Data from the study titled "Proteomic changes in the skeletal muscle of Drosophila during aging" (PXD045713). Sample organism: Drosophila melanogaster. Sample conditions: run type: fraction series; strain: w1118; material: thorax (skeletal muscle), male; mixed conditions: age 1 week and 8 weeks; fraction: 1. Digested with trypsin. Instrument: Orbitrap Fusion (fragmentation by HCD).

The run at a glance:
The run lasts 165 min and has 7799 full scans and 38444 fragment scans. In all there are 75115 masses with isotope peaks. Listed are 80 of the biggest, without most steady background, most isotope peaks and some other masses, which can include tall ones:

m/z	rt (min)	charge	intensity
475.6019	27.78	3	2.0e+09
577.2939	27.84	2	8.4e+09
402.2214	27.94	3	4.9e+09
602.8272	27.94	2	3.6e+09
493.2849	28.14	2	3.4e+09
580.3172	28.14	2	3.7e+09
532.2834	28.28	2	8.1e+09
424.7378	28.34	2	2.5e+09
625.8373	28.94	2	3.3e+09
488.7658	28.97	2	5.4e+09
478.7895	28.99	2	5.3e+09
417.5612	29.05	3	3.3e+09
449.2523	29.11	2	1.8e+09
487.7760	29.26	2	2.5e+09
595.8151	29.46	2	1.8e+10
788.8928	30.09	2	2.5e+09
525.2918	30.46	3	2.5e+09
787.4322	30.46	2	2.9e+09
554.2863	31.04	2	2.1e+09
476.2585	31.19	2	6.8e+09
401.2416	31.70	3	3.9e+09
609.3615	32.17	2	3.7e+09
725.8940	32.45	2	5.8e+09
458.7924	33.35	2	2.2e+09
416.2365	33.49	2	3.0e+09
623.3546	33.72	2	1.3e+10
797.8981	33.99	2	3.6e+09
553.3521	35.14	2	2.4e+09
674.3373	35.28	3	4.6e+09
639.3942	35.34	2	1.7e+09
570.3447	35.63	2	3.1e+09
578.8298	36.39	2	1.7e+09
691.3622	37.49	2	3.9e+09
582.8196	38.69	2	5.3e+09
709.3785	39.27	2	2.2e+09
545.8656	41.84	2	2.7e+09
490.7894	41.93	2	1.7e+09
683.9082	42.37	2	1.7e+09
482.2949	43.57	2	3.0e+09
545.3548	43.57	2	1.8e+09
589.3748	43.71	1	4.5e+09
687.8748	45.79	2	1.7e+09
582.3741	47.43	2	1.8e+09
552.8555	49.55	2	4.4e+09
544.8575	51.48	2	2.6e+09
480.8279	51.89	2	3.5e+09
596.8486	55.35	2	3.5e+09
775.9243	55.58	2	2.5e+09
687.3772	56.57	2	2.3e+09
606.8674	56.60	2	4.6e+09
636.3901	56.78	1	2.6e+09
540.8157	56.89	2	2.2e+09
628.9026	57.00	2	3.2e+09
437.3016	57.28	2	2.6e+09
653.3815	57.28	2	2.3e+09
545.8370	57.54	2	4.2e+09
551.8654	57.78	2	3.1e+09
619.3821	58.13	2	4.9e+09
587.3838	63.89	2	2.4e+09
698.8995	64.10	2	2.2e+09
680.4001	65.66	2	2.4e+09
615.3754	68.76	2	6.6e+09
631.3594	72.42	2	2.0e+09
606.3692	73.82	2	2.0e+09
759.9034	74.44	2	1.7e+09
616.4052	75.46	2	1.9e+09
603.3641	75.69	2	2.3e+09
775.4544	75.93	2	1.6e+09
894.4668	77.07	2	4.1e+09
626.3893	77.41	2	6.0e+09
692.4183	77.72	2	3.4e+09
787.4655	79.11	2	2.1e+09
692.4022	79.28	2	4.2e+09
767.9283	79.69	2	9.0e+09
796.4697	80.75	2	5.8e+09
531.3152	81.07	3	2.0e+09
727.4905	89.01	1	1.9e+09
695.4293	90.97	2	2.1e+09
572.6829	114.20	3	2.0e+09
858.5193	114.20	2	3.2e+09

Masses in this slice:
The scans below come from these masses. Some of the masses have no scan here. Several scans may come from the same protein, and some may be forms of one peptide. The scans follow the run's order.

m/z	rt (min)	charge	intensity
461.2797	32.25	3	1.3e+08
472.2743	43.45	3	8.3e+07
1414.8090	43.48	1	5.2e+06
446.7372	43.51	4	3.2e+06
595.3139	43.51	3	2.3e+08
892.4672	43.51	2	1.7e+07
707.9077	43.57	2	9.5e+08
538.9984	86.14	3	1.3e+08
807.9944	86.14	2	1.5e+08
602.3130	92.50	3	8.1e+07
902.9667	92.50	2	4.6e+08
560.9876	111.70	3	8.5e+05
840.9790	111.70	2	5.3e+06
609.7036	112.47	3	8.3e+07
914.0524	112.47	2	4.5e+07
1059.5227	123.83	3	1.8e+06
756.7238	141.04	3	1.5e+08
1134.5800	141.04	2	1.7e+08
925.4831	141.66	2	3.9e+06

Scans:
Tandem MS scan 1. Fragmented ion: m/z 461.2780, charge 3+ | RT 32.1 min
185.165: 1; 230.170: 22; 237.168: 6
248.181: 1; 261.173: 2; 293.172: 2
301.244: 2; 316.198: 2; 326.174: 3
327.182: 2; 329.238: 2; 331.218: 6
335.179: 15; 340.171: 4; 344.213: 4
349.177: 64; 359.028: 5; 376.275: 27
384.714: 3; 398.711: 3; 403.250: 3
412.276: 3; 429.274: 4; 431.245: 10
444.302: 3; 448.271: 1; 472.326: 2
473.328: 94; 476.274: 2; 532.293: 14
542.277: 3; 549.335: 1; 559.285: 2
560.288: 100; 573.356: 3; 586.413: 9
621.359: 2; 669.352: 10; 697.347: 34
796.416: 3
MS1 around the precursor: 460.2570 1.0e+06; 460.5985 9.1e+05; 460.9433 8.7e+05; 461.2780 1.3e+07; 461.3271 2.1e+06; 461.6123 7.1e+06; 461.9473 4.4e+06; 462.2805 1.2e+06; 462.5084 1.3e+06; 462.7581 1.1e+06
Peptide call: [TMT6plex]-NSEHVIPK[TMT6plex]
Reliability: 0.99
From: Inorganic pyrophosphatase (Nurf-38, O77460)
Peak annotations: 230.170: whole tag, 237.168: y2^2, 340.171: b4-18^2, 344.213: b1, 349.177: b4^2, 376.275: y1, 398.711: b5^2, 403.250: a2, 431.245: b2, 473.328: y2, 532.293: a3, 542.277: b3-18, 560.288: b3, 586.413: y3, 669.352: a4, 697.347: b4, 796.416: b5

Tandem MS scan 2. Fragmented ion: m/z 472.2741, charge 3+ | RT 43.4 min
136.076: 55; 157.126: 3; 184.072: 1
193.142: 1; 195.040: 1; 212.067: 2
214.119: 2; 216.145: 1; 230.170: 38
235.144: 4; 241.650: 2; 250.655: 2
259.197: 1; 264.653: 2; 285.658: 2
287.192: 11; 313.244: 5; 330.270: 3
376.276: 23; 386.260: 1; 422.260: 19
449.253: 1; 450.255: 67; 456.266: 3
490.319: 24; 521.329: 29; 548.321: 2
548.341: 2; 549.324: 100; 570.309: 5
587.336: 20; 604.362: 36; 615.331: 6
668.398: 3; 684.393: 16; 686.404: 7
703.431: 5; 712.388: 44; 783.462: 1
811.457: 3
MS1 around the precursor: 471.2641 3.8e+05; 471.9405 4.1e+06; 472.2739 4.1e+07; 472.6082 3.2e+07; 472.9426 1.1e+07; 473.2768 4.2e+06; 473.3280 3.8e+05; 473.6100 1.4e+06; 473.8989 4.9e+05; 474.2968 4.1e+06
Peptide call: [TMT6plex]-GYVYVNNK[TMT6plex]
Reliability: 0.99
From: NADH dehydrogenase (ubiquinone) 23 kDa subunit (ND-23, Q9VF27)
Peak annotations: 136.076: immonium Y, 214.119: internal VN, 230.170: whole tag, 259.197: a1, 287.192: b1, 376.276: y1, 422.260: a2, 450.255: b2, 490.319: y2, 521.329: a3, 549.324: b3, 587.336: y3-17, 604.362: y3, 684.393: a4, 686.404: y4-17, 703.431: y4, 712.388: b4, 783.462: a5, 811.457: b5

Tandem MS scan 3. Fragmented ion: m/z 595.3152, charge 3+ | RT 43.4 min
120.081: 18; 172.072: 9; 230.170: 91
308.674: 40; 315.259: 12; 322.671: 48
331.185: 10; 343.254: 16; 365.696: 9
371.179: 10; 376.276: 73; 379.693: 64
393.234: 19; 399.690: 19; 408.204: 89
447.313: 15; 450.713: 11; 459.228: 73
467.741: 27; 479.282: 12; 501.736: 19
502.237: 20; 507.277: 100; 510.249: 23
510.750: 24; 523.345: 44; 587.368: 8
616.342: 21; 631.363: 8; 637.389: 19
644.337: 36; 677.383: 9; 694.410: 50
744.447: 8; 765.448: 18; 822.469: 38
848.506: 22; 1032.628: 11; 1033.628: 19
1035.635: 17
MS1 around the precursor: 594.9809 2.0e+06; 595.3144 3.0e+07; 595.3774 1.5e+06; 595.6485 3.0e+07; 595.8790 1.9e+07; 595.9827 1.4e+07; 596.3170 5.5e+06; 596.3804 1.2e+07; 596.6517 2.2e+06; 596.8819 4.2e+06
Peptide call: [TMT6plex]-YNHNGFGAGNFK[TMT6plex]
Reliability: 0.99
From: 4-hydroxyphenylpyruvate dioxygenase (Hpd, Q9VPF3)
Peak annotations: 120.081: immonium F, 172.072: internal NG, 230.170: whole tag, 322.671: b3^2, 371.179: b4-17^2, 376.276: y1, 379.693: b4^2, 393.234: b1, 399.690: b5-17^2, 408.204: b5^2, 479.282: a2, 501.736: b7-17^2, 502.237: b7-17^2 isotope, 507.277: b2, 510.249: b7^2, 510.750: b7^2 isotope, 523.345: y2, 616.342: a3, 637.389: y3, 644.337: b3, 677.383: y4-17, 694.410: y4, 765.448: y5, 822.469: y6

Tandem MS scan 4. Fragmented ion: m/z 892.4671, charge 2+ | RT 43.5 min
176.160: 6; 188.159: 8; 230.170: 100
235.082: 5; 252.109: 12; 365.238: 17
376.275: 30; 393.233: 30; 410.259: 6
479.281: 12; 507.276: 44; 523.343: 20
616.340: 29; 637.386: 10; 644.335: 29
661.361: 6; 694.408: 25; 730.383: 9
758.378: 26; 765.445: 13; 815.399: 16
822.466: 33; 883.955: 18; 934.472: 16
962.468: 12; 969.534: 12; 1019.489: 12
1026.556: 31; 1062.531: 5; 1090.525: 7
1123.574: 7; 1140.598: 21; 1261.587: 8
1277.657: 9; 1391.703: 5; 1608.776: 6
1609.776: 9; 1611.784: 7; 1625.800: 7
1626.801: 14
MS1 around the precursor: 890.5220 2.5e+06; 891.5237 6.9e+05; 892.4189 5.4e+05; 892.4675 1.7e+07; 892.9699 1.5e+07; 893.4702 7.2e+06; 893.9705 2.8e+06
Same neutral mass as scan 3, at another charge and at about the same time. Recurring here: that scan's b2, b3, y1, y2, y3, y4, y5 and y6.
Peptide call: [TMT6plex]-YNHNGFGAGNFK[TMT6plex]
Reliability: 0.99
From: 4-hydroxyphenylpyruvate dioxygenase (Hpd, Q9VPF3)
Peak annotations: 230.170: whole tag, 252.109: internal NH, 365.238: a1, 376.275: y1, 393.233: b1, 479.281: a2, 507.276: b2, 523.343: y2, 616.340: a3, 637.386: y3, 644.335: b3, 694.408: y4, 730.383: a4, 758.378: b4, 765.445: y5, 815.399: b5, 822.466: y6, 883.955: p-17^2, 934.472: a6, 962.468: b6, 969.534: y7, 1019.489: b7, 1026.556: y8, 1062.531: a8, 1090.525: b8, 1123.574: y9-17, 1140.598: y9, 1261.587: b10, 1277.657: y10, 1391.703: y11

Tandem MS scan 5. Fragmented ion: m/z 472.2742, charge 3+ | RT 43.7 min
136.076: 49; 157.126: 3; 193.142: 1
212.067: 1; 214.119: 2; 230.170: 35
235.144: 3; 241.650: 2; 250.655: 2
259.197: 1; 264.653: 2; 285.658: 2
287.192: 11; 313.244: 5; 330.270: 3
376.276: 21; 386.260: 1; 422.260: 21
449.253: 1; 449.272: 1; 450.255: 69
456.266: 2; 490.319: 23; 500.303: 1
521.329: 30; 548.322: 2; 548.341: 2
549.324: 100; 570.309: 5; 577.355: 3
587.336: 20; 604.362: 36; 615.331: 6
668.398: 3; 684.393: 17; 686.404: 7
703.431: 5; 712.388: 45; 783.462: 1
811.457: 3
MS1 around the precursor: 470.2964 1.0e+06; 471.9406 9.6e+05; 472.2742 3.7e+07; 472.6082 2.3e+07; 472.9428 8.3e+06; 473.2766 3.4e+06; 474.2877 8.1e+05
The same precursor as scan 2 and at about the same time. Shared peaks include scan 2's b2, b3, b4, b5, y1, y2, y3 and y4.
Peptide call: [TMT6plex]-GYVYVNNK[TMT6plex]
Reliability: 0.99
From: NADH dehydrogenase (ubiquinone) 23 kDa subunit (ND-23, Q9VF27)
Peak annotations: 136.076: immonium Y, 214.119: internal VN, 230.170: whole tag, 259.197: a1, 287.192: b1, 376.276: y1, 422.260: a2, 450.255: b2, 490.319: y2, 521.329: a3, 549.324: b3, 587.336: y3-17, 604.362: y3, 684.393: a4, 686.404: y4-17, 703.431: y4, 712.388: b4, 783.462: a5, 811.457: b5

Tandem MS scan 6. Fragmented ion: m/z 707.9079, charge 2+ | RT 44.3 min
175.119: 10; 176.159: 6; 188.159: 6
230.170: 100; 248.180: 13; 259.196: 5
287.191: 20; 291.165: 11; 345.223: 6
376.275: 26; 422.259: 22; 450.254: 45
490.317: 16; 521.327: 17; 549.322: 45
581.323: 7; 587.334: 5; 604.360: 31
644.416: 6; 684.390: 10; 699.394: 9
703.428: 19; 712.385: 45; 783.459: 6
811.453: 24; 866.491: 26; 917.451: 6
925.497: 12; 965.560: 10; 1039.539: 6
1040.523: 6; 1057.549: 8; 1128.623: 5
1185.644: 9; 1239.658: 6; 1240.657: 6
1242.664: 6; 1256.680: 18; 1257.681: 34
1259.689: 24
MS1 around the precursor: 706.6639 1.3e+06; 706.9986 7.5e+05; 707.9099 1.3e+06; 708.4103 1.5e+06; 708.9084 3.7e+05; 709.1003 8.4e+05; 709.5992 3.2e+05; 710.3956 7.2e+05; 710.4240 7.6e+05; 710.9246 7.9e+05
Same neutral mass as scan 5, at another charge. Recurring here: that scan's b2, b3, b4, b5, y1, y2, y3 and y4.
Peptide call: [TMT6plex]-GYVYVNNK[TMT6plex]
Reliability: 0.99
From: NADH dehydrogenase (ubiquinone) 23 kDa subunit (ND-23, Q9VF27)
Peak annotations: 230.170: whole tag, 259.196: a1, 287.191: b1, 376.275: y1, 422.259: a2, 450.254: b2, 490.317: y2, 521.327: a3, 549.322: b3, 587.334: y3-17, 604.360: y3, 684.390: a4, 699.394: p-17^2, 703.428: y4, 712.385: b4, 783.459: a5, 811.453: b5, 866.491: y5, 925.497: b6, 965.560: y6, 1039.539: b7, 1128.623: y7

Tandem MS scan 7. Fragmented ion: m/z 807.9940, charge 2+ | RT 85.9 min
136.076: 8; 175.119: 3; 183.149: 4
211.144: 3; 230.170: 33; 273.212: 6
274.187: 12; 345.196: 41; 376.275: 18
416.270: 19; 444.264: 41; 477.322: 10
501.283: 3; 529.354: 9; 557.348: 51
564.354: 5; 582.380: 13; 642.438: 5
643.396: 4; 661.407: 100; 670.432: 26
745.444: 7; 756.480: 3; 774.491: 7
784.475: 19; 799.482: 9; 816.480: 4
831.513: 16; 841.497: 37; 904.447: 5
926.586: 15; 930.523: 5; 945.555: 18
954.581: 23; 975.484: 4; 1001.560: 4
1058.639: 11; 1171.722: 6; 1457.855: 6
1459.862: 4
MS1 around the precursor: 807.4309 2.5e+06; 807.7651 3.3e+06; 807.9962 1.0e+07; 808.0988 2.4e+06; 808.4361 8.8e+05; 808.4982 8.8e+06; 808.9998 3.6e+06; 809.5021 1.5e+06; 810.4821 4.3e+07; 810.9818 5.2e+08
Peptide call: [TMT6plex]-DVLLNGLPSTK[TMT6plex]
Reliability: 0.99
From: 4-hydroxyphenylpyruvate dioxygenase (Hpd, Q9VPF3)
Peak annotations: 183.149: internal LP-28, 211.144: internal LP, 230.170: whole tag, 345.196: b1, 376.275: y1, 416.270: a2, 444.264: b2, 477.322: y2, 529.354: a3, 557.348: b3, 564.354: y3, 642.438: a4, 643.396: y4-18, 661.407: y4, 670.432: b4, 756.480: y5-18, 774.491: y5, 784.475: b5, 799.482: p-17^2, 831.513: y6, 841.497: b6, 926.586: a7, 945.555: y7, 954.581: b7, 1058.639: y8, 1171.722: y9

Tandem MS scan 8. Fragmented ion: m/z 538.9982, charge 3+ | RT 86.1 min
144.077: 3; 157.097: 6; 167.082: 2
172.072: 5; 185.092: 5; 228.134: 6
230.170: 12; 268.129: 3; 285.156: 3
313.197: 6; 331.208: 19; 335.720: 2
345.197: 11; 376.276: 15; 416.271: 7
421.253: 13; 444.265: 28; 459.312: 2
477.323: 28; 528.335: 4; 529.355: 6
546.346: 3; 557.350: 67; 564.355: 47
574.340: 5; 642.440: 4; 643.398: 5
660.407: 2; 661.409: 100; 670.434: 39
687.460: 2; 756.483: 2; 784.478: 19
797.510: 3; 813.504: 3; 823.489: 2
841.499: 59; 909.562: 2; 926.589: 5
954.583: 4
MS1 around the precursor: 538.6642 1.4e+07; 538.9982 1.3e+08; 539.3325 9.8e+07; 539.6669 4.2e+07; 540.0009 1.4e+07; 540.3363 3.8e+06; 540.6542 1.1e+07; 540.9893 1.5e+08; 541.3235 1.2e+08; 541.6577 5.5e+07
The same neutral mass as scan 7, in a different charge state and at about the same time. Shared peaks include scan 7's b4, b5, b6, b7, y1, y2, y3 and y4.
Peptide call: [TMT6plex]-DVLLNGLPSTK[TMT6plex]
Reliability: 0.99
From: 4-hydroxyphenylpyruvate dioxygenase (Hpd, Q9VPF3)
Peak annotations: 144.077: internal NG-28, 157.097: internal PS-28, 167.082: internal PS-18, 172.072: internal NG, 185.092: internal PS, 228.134: internal LN, 230.170: whole tag, 285.156: internal LNG, 331.208: y4^2, 345.197: b1, 376.276: y1, 416.271: a2, 444.265: b2, 459.312: y2-18, 477.323: y2, 529.355: a3, 546.346: y3-18, 557.350: b3, 564.355: y3, 642.440: a4, 643.398: y4-18, 661.409: y4, 670.434: b4, 756.483: y5-18, 784.478: b5, 813.504: y6-18, 823.489: b6-18, 841.499: b6, 926.589: a7, 954.583: b7

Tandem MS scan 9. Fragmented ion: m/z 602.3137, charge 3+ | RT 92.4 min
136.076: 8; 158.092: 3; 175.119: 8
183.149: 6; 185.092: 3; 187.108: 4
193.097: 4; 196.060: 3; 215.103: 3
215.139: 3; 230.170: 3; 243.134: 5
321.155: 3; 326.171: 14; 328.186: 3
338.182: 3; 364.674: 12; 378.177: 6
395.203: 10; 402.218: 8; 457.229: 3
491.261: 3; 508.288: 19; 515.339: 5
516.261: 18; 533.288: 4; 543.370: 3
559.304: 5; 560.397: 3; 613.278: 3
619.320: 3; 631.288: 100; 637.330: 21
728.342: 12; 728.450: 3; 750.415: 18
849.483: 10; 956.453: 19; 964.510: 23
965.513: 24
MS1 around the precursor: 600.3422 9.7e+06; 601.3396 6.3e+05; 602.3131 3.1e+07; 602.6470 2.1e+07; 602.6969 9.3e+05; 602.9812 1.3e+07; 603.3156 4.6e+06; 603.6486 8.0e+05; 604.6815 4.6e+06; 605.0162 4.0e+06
Peptide call: [TMT6plex]-GDNDPIDVIEIGYR
Reliability: 0.99
From: Inorganic pyrophosphatase (Nurf-38, O77460)
Peak annotations: 136.076: immonium Y, 158.092: y1-17, 175.119: y1, 187.108: internal DV-28, 215.103: internal DV, 215.139: internal IE-28, 230.170: whole tag, 243.134: internal IE, 321.155: y2-17, 326.171: internal DPI, 328.186: internal IDV, 338.182: y2, 378.177: y3-17, 395.203: y3, 402.218: b2, 457.229: internal DVIE, 491.261: y4-17, 508.288: y4, 516.261: b3, 613.278: b4-18, 619.320: y5-18, 631.288: b4, 637.330: y5, 728.342: b5, 750.415: y6, 849.483: y7, 956.453: b7, 964.510: y8, 965.513: y8 isotope

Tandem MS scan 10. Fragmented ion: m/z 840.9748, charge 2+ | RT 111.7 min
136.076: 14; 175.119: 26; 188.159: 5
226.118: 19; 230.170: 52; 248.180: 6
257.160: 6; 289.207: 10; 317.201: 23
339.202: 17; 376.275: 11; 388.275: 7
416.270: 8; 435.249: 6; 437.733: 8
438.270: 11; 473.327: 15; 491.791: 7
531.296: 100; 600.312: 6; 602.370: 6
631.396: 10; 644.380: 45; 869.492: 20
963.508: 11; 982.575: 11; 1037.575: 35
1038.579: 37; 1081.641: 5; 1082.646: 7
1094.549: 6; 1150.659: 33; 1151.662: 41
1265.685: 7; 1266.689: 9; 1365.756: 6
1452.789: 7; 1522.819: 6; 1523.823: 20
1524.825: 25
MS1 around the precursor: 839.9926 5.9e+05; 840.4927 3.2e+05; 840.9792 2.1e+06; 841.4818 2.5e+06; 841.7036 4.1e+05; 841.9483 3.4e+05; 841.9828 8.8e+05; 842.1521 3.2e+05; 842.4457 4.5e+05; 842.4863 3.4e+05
Peptide call: [TMT6plex]-SVDIPQLVYYVR
Reliability: 0.99
From: protein-tyrosine-phosphatase (CG18479, Q0KI81)
Peak annotations: 136.076: immonium Y, 175.119: y1, 226.118: internal PQ, 230.170: whole tag, 257.160: y2-17, 289.207: a1, 317.201: b1, 339.202: internal IPQ, 388.275: a2, 416.270: b2, 438.270: internal PQLV, 531.296: b3, 600.312: y4, 644.380: b4, 869.492: b6, 982.575: b7, 1037.575: y8, 1038.579: y8 isotope, 1081.641: b8, 1082.646: b8 isotope, 1150.659: y9, 1151.662: y9 isotope, 1265.685: y10, 1266.689: y10 isotope

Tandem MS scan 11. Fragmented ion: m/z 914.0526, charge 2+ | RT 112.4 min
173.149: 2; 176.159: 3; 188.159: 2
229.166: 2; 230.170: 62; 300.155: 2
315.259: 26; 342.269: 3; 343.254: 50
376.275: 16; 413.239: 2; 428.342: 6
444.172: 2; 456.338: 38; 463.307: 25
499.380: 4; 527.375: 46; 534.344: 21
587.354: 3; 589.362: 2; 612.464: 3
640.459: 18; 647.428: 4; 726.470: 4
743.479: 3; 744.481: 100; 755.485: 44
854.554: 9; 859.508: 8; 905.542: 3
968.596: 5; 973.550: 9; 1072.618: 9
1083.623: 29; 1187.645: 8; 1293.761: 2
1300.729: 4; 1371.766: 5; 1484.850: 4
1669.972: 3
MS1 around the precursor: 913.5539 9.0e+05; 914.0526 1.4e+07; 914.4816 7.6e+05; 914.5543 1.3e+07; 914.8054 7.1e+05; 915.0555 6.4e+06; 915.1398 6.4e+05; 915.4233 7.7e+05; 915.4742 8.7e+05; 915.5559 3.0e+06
Peptide call: [TMT6plex]-IIAIDVNDPLASK[TMT6plex]
Reliability: 0.99
From: Inorganic pyrophosphatase (Nurf-38, O77460)
Peak annotations: 230.170: whole tag, 300.155: internal AID, 315.259: a1, 343.254: b1, 376.275: y1, 413.239: internal IAID, 428.342: a2, 444.172: internal DVND, 456.338: b2, 463.307: y2, 499.380: a3, 527.375: b3, 534.344: y3, 612.464: a4, 640.459: b4, 647.428: y4, 726.470: y5-18, 744.481: y5, 755.485: b5, 854.554: b6, 859.508: y6, 905.542: p-17^2, 968.596: b7, 973.550: y7, 1072.618: y8, 1083.623: b8, 1187.645: y9, 1293.761: b10, 1300.729: y10, 1371.766: y11, 1484.850: y12

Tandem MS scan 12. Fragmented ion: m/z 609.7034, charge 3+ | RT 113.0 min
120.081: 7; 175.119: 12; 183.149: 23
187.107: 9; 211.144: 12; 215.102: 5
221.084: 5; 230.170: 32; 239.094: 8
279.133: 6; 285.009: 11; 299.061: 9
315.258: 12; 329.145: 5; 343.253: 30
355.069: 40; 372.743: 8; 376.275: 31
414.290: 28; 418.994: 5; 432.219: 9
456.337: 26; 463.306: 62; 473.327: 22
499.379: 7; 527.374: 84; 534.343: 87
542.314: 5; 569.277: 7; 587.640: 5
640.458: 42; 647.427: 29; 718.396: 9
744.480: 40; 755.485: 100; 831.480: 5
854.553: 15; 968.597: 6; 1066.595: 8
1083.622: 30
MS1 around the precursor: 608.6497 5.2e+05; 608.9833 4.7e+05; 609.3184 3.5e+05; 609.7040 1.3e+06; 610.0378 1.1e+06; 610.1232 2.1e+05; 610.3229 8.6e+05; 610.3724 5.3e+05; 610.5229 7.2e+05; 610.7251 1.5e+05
Same neutral mass as scan 11, at another charge. Shared peaks include that scan's b6, b7, b8, y1, y2, y3, y4 and y5.
Peptide call: [TMT6plex]-IIAIDVNDPLASK[TMT6plex]
Reliability: 0.99
From: Inorganic pyrophosphatase (Nurf-38, O77460)
Peak annotations: 183.149: internal PL-28, 187.107: internal DV-28, 211.144: internal PL, 215.102: internal DV, 230.170: whole tag, 315.258: a1, 329.145: internal DVN, 343.253: b1, 372.743: y5^2, 376.275: y1, 456.337: b2, 463.306: y2, 499.379: a3, 527.374: b3, 534.343: y3, 640.458: b4, 647.427: y4, 744.480: y5, 755.485: b5, 854.553: b6, 968.597: b7, 1066.595: b8-17, 1083.622: b8

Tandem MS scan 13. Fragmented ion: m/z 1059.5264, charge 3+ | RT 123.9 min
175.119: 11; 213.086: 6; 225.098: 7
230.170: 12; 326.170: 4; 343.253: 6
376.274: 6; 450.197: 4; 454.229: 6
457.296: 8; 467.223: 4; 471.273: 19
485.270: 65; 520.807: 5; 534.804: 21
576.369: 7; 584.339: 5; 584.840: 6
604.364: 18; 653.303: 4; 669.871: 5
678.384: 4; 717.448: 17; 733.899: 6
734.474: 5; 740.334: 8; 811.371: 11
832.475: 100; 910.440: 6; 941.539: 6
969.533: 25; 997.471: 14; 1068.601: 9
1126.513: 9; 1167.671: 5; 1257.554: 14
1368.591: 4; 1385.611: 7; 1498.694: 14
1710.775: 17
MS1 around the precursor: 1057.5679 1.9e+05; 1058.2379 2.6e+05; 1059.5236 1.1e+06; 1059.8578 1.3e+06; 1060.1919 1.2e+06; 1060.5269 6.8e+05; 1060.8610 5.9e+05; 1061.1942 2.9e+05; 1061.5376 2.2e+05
Peptide call: [TMT6plex]-LNFIDHVVGNQPDLQMESVASWYER
Reliability: 0.99
From: 4-hydroxyphenylpyruvate dioxygenase (Hpd, Q9VPF3)
Peak annotations: 175.119: y1, 213.086: internal PD, 230.170: whole tag, 326.170: internal PDL, 343.253: b1, 450.197: y3-17, 454.229: internal QPDL, 457.296: b2, 467.223: y3, 485.270: b6^2, 534.804: b7^2, 576.369: a3, 584.339: b8^2, 584.840: b8^2 isotope, 604.364: b3, 653.303: y4, 669.871: b10^2, 717.448: b4, 733.899: b11^2, 740.334: y5, 811.371: y6, 832.475: b5, 910.440: y7, 941.539: a6, 969.533: b6, 997.471: y8, 1068.601: b7, 1126.513: y9, 1167.671: b8, 1257.554: y10, 1368.591: y11-17, 1385.611: y11, 1498.694: y12, 1710.775: y14

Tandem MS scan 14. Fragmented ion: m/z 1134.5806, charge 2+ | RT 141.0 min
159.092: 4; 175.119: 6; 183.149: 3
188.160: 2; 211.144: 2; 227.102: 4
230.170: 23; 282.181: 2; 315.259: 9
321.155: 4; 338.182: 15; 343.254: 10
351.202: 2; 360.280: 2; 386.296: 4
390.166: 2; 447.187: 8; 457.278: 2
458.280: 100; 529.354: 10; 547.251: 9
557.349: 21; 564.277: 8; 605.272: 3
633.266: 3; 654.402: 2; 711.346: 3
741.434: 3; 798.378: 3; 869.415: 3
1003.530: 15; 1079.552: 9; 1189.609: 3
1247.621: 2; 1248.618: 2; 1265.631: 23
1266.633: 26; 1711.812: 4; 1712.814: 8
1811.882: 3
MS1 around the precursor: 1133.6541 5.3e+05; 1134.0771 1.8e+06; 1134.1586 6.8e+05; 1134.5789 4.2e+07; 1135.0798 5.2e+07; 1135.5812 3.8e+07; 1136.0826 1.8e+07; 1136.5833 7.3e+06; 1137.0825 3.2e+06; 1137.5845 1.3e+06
Peptide call: [TMT6plex]-LDVPSFDWPIASFPEYR
Reliability: 0.99
From: (S)-3-amino-2-methylpropionate transaminase (Gabat, Q8MYV0)
Peak annotations: 159.092: immonium W, 175.119: y1, 183.149: internal PI-28, 211.144: internal PI, 227.102: internal PE, 230.170: whole tag, 282.181: internal PIA, 315.259: a1, 321.155: y2-17, 338.182: y2, 343.254: b1, 390.166: internal PEY, 447.187: internal PSFD, 458.280: b2, 529.354: a3, 547.251: y4-17, 557.349: b3, 564.277: y4, 633.266: internal PSFDW, 654.402: b4, 711.346: y5, 741.434: b5, 798.378: y6, 869.415: y7, 1003.530: b7, 1079.552: y9, 1189.609: b8, 1247.621: y10-18, 1248.618: y10-18 isotope, 1265.631: y10, 1266.633: y10 isotope, 1711.812: y14, 1712.814: y14 isotope

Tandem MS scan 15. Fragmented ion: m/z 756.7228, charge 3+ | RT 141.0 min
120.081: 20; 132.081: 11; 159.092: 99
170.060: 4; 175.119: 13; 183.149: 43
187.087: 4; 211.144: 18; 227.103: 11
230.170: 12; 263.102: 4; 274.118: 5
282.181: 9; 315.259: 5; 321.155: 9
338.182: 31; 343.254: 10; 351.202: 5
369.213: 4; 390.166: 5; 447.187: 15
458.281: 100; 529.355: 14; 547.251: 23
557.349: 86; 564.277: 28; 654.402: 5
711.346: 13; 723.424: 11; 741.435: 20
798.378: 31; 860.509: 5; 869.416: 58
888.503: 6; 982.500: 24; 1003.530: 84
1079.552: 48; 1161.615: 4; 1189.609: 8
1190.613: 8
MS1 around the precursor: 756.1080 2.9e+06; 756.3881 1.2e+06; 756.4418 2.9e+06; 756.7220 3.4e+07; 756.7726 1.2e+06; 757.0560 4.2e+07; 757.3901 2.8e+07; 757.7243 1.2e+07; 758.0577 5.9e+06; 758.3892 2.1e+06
Same neutral mass as scan 14, at another charge and at about the same time. Shared peaks include scan 14's b8, y1, y2, y4, y5, y6, y7 and y9.
Peptide call: [TMT6plex]-LDVPSFDWPIASFPEYR
Reliability: 0.99
From: (S)-3-amino-2-methylpropionate transaminase (Gabat, Q8MYV0)
Peak annotations: 120.081: immonium F, 159.092: immonium W, 175.119: y1, 183.149: internal PI-28, 211.144: internal PI, 227.103: internal PE, 230.170: whole tag, 263.102: internal FD, 282.181: internal PIA, 315.259: a1, 321.155: y2-17, 338.182: y2, 343.254: b1, 369.213: internal PIAS, 390.166: internal PEY, 447.187: internal PSFD, 458.281: b2, 529.355: a3, 547.251: y4-17, 557.349: b3, 564.277: y4, 654.402: b4, 711.346: y5, 723.424: b5-18, 741.435: b5, 798.378: y6, 860.509: a6, 869.416: y7, 888.503: b6, 982.500: y8, 1003.530: b7, 1079.552: y9, 1161.615: a8, 1189.609: b8, 1190.613: b8 isotope

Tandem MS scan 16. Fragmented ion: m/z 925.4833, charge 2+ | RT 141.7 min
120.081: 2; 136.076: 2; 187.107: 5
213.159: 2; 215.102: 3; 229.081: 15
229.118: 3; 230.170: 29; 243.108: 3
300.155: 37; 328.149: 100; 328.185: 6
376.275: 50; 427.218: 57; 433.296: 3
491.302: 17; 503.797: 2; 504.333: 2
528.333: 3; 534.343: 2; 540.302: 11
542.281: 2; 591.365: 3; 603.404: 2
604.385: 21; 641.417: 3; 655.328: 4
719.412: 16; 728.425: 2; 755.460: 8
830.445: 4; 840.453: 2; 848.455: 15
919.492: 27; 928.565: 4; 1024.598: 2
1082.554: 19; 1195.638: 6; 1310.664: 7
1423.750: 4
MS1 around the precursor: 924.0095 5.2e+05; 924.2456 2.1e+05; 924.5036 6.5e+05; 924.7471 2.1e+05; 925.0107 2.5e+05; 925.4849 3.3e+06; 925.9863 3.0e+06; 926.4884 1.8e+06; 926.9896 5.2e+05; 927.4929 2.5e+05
Peptide call: [Acetyl]-ADVVLDLYAEDLDK[TMT6plex]
Reliability: 0.99
From: Cleavage and polyadenylation specificity factor subunit 6 (Cpsf6, Q9VSH4)
Peak annotations: 136.076: immonium Y, 187.107: internal DV-28, 213.159: internal VL, 215.102: internal DV, 229.081: b2, 229.118: internal LD, 230.170: whole tag, 300.155: a3, 328.149: b3, 328.185: internal VLD, 376.275: y1, 427.218: b4, 491.302: y2, 540.302: b5, 604.385: y3, 655.328: b6, 719.412: y4, 830.445: y5-18, 848.455: y5, 919.492: y6, 1082.554: y7, 1195.638: y8, 1310.664: y9, 1423.750: y10

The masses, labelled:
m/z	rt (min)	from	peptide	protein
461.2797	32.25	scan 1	[TMT6plex]-NSEHVIPK[TMT6plex]	Nurf-38
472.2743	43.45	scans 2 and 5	[TMT6plex]-GYVYVNNK[TMT6plex]	ND-23
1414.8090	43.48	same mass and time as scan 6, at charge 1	[TMT6plex]-GYVYVNNK[TMT6plex]	ND-23
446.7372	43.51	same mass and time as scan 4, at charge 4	[TMT6plex]-YNHNGFGAGNFK[TMT6plex]	Hpd
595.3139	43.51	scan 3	[TMT6plex]-YNHNGFGAGNFK[TMT6plex]	Hpd
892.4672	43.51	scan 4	[TMT6plex]-YNHNGFGAGNFK[TMT6plex]	Hpd
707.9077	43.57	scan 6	[TMT6plex]-GYVYVNNK[TMT6plex]	ND-23
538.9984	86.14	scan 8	[TMT6plex]-DVLLNGLPSTK[TMT6plex]	Hpd
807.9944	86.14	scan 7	[TMT6plex]-DVLLNGLPSTK[TMT6plex]	Hpd
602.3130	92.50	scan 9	[TMT6plex]-GDNDPIDVIEIGYR	Nurf-38
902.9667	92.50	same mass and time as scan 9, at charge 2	[TMT6plex]-GDNDPIDVIEIGYR	Nurf-38
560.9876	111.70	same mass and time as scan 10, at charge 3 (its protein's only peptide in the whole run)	[TMT6plex]-SVDIPQLVYYVR	protein-tyrosine-phosphatase (Q0KI81) (rests on one peptide)
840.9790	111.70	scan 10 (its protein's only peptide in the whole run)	[TMT6plex]-SVDIPQLVYYVR	protein-tyrosine-phosphatase (Q0KI81) (rests on one peptide)
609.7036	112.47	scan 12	[TMT6plex]-IIAIDVNDPLASK[TMT6plex]	Nurf-38
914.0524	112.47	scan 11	[TMT6plex]-IIAIDVNDPLASK[TMT6plex]	Nurf-38
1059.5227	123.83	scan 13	[TMT6plex]-LNFIDHVVGNQPDLQMESVASWYER	Hpd
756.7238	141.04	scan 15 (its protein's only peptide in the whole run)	[TMT6plex]-LDVPSFDWPIASFPEYR	Gabat (rests on one peptide)
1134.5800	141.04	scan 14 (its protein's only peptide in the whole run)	[TMT6plex]-LDVPSFDWPIASFPEYR	Gabat (rests on one peptide)
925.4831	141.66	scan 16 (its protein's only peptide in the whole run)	[Acetyl]-ADVVLDLYAEDLDK[TMT6plex]	Cpsf6 (rests on one peptide)

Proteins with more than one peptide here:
- Scans 1, 9, 11 and 12: 3 peptides of Inorganic pyrophosphatase (Nurf-38, O77460). These scans cover residues 165-178, 206-218 and 299-306 of its 338 residues.
- Scans 3, 4, 7, 8 and 13: 3 peptides of 4-hydroxyphenylpyruvate dioxygenase (Hpd, Q9VPF3). These scans cover residues 166-201 and 353-364 of its 380 residues.